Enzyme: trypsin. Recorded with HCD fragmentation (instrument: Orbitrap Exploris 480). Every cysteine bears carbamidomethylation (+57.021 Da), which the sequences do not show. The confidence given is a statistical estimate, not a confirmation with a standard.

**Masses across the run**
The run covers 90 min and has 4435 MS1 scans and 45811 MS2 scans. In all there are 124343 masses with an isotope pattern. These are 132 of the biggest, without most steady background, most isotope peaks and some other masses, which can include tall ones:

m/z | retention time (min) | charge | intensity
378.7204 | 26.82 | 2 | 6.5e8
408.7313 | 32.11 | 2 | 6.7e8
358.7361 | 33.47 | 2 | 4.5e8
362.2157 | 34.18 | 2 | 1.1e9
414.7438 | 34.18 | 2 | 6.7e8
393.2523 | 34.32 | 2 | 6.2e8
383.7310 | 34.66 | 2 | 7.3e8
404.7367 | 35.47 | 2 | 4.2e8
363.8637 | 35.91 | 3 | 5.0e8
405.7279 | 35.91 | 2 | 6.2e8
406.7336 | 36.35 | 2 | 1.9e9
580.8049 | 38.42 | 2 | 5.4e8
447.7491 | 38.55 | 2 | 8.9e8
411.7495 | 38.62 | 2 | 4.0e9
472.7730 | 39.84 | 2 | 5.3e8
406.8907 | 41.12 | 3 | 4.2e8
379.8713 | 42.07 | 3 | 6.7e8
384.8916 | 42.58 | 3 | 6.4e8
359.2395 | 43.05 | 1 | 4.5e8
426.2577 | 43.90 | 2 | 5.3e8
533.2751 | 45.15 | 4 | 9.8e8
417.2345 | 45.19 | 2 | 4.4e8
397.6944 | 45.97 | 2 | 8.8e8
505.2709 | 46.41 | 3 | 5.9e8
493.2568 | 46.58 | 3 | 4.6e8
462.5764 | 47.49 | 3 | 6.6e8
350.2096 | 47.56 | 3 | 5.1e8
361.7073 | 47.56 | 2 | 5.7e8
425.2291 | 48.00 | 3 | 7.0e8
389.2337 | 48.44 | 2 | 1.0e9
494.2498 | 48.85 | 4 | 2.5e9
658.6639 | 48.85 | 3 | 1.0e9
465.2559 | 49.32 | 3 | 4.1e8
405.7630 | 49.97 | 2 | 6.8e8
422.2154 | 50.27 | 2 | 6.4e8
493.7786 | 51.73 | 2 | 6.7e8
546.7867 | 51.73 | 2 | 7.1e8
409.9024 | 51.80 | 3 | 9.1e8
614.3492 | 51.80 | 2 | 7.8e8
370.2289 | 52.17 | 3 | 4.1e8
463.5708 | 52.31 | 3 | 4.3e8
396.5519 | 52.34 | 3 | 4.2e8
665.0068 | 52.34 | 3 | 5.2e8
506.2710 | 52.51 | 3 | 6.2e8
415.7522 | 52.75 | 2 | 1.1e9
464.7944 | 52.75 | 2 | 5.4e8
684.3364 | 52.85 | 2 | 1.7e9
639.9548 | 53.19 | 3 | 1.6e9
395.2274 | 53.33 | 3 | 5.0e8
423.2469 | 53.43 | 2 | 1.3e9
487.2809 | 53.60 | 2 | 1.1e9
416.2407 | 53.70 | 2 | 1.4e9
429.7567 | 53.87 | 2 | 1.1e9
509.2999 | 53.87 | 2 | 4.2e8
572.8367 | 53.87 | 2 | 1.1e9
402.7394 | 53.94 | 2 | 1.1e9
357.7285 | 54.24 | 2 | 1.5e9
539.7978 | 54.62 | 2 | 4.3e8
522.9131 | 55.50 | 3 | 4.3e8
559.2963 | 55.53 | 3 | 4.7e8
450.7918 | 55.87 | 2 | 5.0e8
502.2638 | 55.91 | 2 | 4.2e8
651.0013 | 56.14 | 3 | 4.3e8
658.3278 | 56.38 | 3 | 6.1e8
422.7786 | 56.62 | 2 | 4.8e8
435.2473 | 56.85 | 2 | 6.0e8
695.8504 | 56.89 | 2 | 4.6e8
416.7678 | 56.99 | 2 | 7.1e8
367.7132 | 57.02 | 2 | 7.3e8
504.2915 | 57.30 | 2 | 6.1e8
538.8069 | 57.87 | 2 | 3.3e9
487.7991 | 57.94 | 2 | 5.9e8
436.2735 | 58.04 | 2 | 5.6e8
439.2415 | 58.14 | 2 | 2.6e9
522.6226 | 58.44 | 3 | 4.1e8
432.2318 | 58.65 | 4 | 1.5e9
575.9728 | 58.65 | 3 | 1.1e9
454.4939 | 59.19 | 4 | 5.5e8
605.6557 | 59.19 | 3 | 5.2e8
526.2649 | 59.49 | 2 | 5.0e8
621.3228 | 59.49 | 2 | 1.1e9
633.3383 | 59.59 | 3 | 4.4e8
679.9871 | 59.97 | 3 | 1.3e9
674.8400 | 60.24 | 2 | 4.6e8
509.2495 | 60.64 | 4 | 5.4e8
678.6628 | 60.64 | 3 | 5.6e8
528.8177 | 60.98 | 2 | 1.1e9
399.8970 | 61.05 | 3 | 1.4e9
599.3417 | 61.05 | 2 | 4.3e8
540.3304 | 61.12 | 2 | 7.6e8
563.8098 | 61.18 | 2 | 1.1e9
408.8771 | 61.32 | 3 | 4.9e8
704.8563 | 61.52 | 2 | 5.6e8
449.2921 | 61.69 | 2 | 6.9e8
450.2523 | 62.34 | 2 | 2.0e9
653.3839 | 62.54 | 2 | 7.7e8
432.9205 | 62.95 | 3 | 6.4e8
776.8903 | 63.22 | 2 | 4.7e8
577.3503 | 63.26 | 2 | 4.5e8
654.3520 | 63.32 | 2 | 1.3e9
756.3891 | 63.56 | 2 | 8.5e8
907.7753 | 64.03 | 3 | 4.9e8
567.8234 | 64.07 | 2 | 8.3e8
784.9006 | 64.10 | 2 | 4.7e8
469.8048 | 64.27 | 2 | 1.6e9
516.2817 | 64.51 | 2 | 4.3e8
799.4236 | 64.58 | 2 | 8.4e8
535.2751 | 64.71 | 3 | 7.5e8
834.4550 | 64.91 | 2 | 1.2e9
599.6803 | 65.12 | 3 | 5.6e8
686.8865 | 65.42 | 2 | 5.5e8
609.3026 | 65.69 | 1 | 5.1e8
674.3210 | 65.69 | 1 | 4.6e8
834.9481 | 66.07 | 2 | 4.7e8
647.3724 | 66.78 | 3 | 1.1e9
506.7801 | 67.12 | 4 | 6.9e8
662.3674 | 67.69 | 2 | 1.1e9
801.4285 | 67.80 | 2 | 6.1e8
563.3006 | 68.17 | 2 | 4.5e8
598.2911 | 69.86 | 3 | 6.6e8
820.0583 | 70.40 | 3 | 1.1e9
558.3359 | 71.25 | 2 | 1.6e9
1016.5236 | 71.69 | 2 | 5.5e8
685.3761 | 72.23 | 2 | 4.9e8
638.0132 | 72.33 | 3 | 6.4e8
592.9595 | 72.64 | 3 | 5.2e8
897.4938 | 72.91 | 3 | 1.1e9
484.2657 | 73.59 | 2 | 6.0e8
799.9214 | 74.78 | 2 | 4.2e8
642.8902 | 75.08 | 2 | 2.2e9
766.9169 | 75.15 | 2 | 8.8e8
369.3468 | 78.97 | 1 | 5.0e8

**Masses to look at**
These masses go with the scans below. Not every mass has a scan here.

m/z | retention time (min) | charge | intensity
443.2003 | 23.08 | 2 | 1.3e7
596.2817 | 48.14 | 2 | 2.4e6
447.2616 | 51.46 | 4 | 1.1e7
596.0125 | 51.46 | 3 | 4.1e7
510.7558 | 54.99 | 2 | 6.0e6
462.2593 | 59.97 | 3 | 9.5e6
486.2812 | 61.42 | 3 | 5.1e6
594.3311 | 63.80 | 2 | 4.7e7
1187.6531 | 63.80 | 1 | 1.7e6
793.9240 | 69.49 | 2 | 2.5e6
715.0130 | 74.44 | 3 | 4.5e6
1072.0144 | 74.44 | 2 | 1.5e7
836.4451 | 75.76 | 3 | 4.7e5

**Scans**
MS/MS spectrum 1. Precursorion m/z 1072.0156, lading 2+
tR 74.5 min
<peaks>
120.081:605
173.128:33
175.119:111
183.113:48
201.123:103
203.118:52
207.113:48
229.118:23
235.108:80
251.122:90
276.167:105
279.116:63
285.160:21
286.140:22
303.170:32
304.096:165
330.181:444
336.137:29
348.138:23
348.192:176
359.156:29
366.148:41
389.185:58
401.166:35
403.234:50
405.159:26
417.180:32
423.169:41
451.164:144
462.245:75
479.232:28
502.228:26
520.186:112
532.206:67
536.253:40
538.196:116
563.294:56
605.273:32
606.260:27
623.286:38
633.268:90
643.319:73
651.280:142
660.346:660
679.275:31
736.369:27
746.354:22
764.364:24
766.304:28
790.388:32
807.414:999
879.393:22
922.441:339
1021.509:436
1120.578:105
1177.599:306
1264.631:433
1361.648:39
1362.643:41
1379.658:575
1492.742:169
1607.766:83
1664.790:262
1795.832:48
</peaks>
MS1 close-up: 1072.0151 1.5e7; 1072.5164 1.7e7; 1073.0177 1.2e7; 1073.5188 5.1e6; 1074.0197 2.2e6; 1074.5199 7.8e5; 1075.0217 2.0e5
Possible peptides:
* ISFMGDIDSGVVDFPTWTR [0.99]
Identified fragments:
807.414  y6+
660.346  y5+
120.081  immonium F
1379.658  y12+
330.181  b3-H2O+
1021.509  y8+
1264.631  y11+
922.441  y7+
1177.599  y10+
1664.790  y15+
348.192  b3+
1492.742  y13+
304.096  internal-MGD
451.164  internal-FMGD
651.280  b6+
175.119  y1+
1120.578  y9+
276.167  y2+
201.123  b2+
633.268  b6-H2O+
251.122  internal-FM-CO
1607.766  y14+
235.108  internal-SF
462.245  y3+
643.319  y5-NH3+
279.116  internal-FM
389.185  internal-TWT
563.294  y4+
207.113  internal-SF-CO
1795.832  y16+
183.113  b2-H2O+
366.148  internal-SFM
1362.643  y12-NH3+
423.169  internal-SFMG
536.253  b5+
1361.648  y12-H2O+
623.286  a6+
401.166  internal-GDID
173.128  a2+
417.180  internal-MGDI
790.388  y6-NH3+
336.137  internal-FMG
359.156  internal-DSGV
479.232  b4+
736.369  a7+
764.364  b7+
229.118  internal-DI
348.138  internal-SFM-H2O
286.140  internal-GDI
746.354  b7-H2O+
879.393  b8+

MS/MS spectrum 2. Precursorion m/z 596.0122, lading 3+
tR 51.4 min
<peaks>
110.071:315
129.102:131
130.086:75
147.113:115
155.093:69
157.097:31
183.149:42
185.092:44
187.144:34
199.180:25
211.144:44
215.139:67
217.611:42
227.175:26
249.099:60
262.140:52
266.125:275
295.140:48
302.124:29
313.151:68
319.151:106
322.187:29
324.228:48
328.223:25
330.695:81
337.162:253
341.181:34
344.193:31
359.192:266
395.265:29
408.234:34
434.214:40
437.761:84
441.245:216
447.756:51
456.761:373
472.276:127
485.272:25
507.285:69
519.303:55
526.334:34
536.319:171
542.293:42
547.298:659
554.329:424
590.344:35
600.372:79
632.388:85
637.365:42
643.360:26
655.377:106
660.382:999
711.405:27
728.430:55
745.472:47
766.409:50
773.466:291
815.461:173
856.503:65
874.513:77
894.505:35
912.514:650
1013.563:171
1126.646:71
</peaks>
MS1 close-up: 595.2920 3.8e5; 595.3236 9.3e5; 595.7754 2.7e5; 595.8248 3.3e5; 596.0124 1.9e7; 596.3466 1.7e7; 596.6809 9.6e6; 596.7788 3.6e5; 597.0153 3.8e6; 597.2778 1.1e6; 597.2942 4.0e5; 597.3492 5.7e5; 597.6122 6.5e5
Possible peptides:
* HQAPILLTPSQKLPDK [0.99]
Identified fragments:
660.382  b6+
547.298  b5+
912.514  y8+
554.329  internal-PSQKL
456.761  y8++
110.071  immonium H
773.466  b7+
266.125  b2+
359.192  y3+
337.162  b3+
441.245  internal-PSQK
815.461  y7+
1013.563  y9+
129.102  y1-H2O+
472.276  y4+
147.113  y1+
319.151  b3-H2O+
632.388  a6+
437.761  b8++
330.695  b6++
600.372  y5+
874.513  b8+
130.086  y1-NH3+
1126.646  y10+
507.285  y9++
313.151  internal-PSQ
215.139  internal-LT
856.503  b8-H2O+
249.099  b2-NH3+
519.303  a5+
728.430  y6+
262.140  y2+
447.756  y8-H2O++
295.140  internal-PSQ-H2O
324.228  internal-PIL
745.472  a7+
211.144  internal-PI
185.092  internal-PS
217.611  b4++
183.149  internal-PI-CO
434.214  b4+
894.505  y8-H2O+
408.234  y7++
341.181  y3-H2O+
187.144  internal-LT-CO
344.193  internal-SQK
157.097  internal-PS-CO
395.265  internal-APIL
711.405  y6-NH3+
643.360  b6-NH3+
227.175  internal-IL
328.223  internal-LLT
199.180  internal-IL-CO

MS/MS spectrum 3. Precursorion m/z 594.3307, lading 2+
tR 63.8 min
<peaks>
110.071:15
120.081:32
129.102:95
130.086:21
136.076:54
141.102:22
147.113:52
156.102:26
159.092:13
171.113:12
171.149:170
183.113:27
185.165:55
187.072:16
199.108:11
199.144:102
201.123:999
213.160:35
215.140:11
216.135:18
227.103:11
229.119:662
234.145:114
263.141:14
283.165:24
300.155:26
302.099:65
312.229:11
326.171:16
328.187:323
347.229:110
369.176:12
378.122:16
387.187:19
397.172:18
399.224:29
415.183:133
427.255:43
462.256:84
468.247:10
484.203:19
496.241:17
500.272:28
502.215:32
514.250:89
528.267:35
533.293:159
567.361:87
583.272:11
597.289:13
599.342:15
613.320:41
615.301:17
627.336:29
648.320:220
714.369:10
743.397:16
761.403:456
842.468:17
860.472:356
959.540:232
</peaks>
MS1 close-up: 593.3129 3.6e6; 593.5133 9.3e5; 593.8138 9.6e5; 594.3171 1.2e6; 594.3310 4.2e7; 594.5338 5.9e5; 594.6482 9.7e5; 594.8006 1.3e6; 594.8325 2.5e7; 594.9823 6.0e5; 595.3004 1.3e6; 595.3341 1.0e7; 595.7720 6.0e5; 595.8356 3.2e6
Possible peptides:
* DIVVLDADLSK [0.99]
Identified fragments:
201.123  a2+
229.119  b2+
761.403  y7+
860.472  y8+
328.187  b3+
959.540  y9+
648.320  y6+
171.149  internal-VV-CO
533.293  y5+
415.183  internal-LDAD
234.145  y2+
347.229  y3+
199.144  internal-VV
129.102  y1-H2O+
462.256  y4+
302.099  internal-DAD
185.165  internal-IV-CO
147.113  y1+
427.255  b4+
213.160  internal-IV
399.224  internal-VLDA
300.155  internal-LDA
130.086  y1-NH3+
387.187  internal-ADLS
216.135  y2-H2O+
842.468  y8-H2O+
743.397  y7-H2O+
187.072  internal-DA
312.229  internal-IVV

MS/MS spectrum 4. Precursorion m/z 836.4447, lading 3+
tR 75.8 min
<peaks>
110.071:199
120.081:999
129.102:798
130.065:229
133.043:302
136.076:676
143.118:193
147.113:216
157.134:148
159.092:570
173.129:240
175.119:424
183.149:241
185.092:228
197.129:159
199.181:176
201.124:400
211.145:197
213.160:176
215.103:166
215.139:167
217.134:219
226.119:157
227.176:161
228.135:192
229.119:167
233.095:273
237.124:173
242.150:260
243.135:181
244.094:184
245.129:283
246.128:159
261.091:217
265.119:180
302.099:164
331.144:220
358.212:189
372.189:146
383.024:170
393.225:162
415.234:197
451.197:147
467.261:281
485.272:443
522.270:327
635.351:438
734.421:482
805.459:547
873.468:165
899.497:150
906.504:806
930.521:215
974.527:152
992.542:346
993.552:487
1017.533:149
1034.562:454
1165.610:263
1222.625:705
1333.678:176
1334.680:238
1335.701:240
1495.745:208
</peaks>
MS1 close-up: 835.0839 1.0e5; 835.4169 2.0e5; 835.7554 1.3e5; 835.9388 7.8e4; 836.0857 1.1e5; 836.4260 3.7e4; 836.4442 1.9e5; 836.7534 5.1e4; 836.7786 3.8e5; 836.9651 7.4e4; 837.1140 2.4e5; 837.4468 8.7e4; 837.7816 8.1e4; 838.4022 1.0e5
Possible peptides:
* ENKIPFLGICLGMQTAVIEFAR [0.99]
Identified fragments:
120.081  immonium F
906.504  y8+
1222.625  y11+
805.459  y7+
734.421  y6+
1034.562  y9+
485.272  b4+
635.351  y5+
175.119  y1+
522.270  y4+
133.043  immonium C(cam)
245.129  internal-PF
467.261  b4-H2O+
1165.610  y10+
183.149  internal-IP-CO
1335.701  y12+
331.144  internal-GIC
217.134  internal-PF-CO
1495.745  y13+
211.145  internal-IP
415.234  internal-PFLG
358.212  internal-IPF
244.094  b2+
243.135  internal-IE
213.160  internal-VI
215.139  internal-IE-CO
393.225  y3+
899.497  b8+
1017.533  y9-NH3+
372.189  b3+

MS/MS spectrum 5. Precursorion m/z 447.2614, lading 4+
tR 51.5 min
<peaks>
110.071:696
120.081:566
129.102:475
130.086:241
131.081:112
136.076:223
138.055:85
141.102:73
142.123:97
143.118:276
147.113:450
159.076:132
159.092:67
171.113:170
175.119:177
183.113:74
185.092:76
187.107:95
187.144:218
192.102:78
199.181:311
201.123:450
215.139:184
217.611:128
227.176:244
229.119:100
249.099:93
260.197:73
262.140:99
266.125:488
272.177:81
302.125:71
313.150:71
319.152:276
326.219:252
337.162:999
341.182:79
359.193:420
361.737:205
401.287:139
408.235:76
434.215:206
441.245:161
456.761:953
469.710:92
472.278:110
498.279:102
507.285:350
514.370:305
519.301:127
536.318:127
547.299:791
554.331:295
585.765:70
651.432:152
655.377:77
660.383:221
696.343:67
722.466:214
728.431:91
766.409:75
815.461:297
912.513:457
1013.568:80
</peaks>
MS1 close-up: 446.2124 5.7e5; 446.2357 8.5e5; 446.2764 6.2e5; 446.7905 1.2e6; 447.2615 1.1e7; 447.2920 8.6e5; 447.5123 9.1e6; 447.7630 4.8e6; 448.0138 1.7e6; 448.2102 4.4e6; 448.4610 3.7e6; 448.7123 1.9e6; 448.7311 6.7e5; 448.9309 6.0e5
Same neutral mass as scan 2, at another charge and at about the same time. The peaks in common include that scan's y4+, y6+, y7+, y7++, y8+, y8++, y9+ and y9++.
Possible peptides:
* HQAPILLTPSQKLPDK [0.99]
Identified fragments:
337.162  b3+
456.761  y8++
547.299  b5+
110.071  immonium H
266.125  b2+
129.102  y1-H2O+
912.513  y8+
147.113  y1+
359.193  y3+
507.285  y9++
199.181  internal-IL-CO
815.461  y7+
554.331  internal-PSQKL
319.152  b3-H2O+
227.176  internal-IL
130.086  y1-NH3+
660.383  b6+
187.144  internal-LT-CO
434.215  b4+
215.139  internal-LT
441.245  internal-PSQK
217.611  b4++
519.301  a5+
472.278  y4+
498.279  y9-H2O++
262.140  y2+
249.099  b2-NH3+
728.431  y6+
1013.568  y9+
341.182  y3-H2O+
185.092  internal-PS
408.235  y7++
313.150  internal-PSQ

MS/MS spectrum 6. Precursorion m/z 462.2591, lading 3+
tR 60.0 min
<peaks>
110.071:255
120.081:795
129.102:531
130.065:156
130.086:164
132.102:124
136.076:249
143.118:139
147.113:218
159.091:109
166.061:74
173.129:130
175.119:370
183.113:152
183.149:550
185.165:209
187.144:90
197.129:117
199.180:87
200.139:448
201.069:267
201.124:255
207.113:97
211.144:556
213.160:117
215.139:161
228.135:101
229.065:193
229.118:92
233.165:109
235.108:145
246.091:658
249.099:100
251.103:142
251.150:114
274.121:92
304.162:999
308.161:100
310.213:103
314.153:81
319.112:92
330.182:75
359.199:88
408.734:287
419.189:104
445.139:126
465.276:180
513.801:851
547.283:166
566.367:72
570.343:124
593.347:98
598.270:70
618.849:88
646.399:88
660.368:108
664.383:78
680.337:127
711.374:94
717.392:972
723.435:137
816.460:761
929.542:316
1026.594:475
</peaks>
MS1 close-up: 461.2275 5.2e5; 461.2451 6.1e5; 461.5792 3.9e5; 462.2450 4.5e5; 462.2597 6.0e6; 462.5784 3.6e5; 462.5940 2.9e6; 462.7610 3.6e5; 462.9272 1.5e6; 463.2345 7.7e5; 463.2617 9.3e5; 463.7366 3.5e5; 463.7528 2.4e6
Possible peptides:
* MNLPLVGLKDER [0.99]
Identified fragments:
304.162  y2+
717.392  y6+
513.801  y9++
816.460  y7+
246.091  b2+
211.144  internal-LP
183.149  internal-LP-CO
1026.594  y9+
200.139  internal-NL-CO
175.119  y1+
929.542  y8+
408.734  y7++
185.165  internal-LV-CO
229.065  b2-NH3+
465.276  y8++
547.283  y4+
570.343  y10++
213.160  internal-LV
660.368  y5+
419.189  y3+
310.213  internal-PLV
228.135  internal-NL
359.199  y6++
618.849  y11-NH3++

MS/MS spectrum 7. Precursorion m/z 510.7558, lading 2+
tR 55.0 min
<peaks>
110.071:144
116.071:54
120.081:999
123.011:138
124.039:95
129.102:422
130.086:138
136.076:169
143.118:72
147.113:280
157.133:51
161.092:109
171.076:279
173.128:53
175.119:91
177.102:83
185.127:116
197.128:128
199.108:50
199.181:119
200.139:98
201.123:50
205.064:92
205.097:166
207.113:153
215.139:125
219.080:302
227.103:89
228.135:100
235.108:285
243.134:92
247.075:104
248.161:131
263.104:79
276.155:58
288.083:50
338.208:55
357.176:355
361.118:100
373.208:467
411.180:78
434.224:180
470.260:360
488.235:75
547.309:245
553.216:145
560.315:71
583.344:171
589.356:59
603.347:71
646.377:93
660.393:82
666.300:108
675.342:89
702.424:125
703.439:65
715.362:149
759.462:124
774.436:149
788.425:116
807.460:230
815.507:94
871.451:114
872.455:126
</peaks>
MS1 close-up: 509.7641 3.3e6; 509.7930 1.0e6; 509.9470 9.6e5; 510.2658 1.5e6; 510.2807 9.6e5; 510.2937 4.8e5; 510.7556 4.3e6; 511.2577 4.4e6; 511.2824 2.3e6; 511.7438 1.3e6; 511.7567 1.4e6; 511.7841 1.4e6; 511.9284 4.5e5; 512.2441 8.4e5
Possible peptides:
* DMNILGETK [0.95]
Identified fragments:
129.102  y1-H2O+
219.080  a2+
147.113  y1+
547.309  y5+
434.224  y4+
774.436  y7+
130.086  y1-NH3+
248.161  y2+
247.075  b2+
361.118  b3+
660.393  y6+
Apparently also in the isolation window: FGVNLDPEK (2+, m/z 509.76): b2+ 205.097, y2+ 276.155, y3+ 373.208, y4+ 488.235, y6+ 715.362, y8+ 871.451

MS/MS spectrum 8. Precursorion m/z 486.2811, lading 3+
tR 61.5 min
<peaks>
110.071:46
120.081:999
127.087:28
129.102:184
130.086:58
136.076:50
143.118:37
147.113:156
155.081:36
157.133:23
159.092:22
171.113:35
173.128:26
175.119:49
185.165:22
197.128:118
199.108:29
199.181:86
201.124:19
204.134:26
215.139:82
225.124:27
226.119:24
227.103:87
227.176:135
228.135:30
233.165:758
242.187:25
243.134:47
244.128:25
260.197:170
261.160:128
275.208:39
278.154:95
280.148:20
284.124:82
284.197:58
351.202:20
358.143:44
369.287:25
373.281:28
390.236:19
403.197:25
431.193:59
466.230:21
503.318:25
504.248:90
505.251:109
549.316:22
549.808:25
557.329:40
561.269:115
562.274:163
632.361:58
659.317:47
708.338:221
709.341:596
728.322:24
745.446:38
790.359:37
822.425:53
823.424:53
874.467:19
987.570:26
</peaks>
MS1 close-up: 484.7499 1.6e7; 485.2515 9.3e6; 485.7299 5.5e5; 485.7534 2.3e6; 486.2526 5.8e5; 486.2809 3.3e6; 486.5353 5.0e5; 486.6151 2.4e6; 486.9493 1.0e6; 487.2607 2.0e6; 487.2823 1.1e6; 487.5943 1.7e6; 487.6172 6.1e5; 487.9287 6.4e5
Possible peptides:
* ELVQELIEIDKK [0.90]
Identified fragments:
129.102  y1-H2O+
147.113  y1+
215.139  a2+
632.361  y5+
130.086  y1-NH3+
243.134  b2+
275.208  y2+
745.446  y6+
225.124  b2-H2O+
987.570  y8+
503.318  y4+
549.808  y9-NH3++
549.316  y9-H2O++
390.236  y3+

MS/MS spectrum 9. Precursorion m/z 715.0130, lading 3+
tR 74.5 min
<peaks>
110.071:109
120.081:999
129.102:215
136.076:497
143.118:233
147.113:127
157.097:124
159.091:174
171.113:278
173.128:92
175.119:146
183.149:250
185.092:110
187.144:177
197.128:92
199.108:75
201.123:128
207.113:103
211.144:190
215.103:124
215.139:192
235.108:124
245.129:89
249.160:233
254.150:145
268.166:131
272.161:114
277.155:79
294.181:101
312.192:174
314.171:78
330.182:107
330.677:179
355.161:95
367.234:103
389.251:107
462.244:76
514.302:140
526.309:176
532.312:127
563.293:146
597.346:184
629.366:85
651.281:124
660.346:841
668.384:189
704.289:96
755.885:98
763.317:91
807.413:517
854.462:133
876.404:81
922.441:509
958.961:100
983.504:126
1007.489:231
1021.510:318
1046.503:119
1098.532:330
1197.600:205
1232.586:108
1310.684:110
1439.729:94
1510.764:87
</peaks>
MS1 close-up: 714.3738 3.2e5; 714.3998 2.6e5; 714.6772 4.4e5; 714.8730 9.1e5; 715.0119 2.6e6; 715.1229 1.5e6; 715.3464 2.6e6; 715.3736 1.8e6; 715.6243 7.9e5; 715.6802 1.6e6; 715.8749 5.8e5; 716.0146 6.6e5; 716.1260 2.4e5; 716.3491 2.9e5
Same neutral mass as scan 1, in a different charge state and at about the same time. Shared peaks include scan 1's b6+, y1+, y3+, y4+, y5+, y6+, y7+ and y8+.
Possible peptides:
* ISFMGDIDSGVVDFPTWTR [0.99]
Identified fragments:
120.081  immonium F
660.346  y5+
807.413  y6+
922.441  y7+
1021.510  y8+
330.677  y5++
159.091  immonium W
563.293  y4+
175.119  y1+
201.123  b2+
651.281  b6+
330.182  b3-H2O+
173.128  a2+
314.171  internal-VVD
462.244  y3+

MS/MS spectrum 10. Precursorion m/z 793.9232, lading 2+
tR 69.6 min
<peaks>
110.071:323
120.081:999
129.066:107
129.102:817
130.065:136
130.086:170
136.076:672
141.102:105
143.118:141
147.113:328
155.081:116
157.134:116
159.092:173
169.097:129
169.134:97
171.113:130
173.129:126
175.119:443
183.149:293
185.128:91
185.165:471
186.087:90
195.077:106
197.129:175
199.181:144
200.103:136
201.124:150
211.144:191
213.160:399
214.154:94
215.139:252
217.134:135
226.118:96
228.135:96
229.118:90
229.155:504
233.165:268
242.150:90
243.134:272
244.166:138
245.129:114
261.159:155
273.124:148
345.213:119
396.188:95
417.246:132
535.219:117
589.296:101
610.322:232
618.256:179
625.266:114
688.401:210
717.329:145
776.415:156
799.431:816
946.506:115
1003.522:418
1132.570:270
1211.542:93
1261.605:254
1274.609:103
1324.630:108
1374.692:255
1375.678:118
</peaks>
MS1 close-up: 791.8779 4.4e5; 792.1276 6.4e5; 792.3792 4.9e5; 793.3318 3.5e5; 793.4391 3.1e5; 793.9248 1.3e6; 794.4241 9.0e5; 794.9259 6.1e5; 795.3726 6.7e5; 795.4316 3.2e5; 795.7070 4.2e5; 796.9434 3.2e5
Possible peptides:
* VILEEGFPIGDLER [0.99]
Identified fragments:
120.081  immonium F
799.431  y7+
185.165  a2+
175.119  y1+
1003.522  y9+
213.160  b2+
1132.570  y10+
1374.692  y12+
1261.605  y11+
417.246  y3+
946.506  y8+
589.296  y5+

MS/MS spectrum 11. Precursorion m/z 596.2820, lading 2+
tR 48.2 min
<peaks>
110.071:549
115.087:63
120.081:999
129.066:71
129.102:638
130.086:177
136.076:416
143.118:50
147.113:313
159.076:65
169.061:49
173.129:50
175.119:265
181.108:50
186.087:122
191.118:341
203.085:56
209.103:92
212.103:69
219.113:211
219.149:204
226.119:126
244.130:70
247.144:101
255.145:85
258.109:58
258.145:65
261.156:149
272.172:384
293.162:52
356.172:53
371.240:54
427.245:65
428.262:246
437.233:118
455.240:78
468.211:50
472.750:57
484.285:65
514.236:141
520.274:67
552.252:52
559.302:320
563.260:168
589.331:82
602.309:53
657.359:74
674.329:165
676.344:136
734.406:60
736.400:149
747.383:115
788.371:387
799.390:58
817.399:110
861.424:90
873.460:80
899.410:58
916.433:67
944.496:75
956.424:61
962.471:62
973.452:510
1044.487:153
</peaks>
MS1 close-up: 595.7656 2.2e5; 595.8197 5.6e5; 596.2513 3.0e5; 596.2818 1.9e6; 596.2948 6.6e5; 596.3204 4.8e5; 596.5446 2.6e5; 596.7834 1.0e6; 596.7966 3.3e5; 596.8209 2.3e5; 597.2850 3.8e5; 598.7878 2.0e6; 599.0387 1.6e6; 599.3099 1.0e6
Possible peptides:
* FAGQNDMGVPR [0.99]
Identified fragments:
120.081  immonium F
973.452  y9+
788.371  y7+
272.172  y2+
191.118  a2+
559.302  y5+
175.119  y1+
428.262  y4+
219.113  b2+
674.329  y6+
1044.487  y10+
514.236  y10-NH3++
186.087  internal-GQ
255.145  y2-NH3+
129.066  internal-AG
916.433  y8+
956.424  y9-NH3+
899.410  y8-NH3+
371.240  y3+

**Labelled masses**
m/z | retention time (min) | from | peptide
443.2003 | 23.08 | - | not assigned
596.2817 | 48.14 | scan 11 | FAGQNDMGVPR
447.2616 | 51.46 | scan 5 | HQAPILLTPSQKLPDK
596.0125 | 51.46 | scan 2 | HQAPILLTPSQKLPDK
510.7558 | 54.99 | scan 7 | DMNILGETK
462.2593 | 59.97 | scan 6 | MNLPLVGLKDER
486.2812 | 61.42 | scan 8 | ELVQELIEIDKK
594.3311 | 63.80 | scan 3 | DIVVLDADLSK
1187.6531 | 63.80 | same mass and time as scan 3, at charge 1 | DIVVLDADLSK
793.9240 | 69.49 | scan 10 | VILEEGFPIGDLER
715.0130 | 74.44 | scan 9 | ISFMGDIDSGVVDFPTWTR
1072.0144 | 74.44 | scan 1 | ISFMGDIDSGVVDFPTWTR
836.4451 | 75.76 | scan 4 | ENKIPFLGICLGMQTAVIEFAR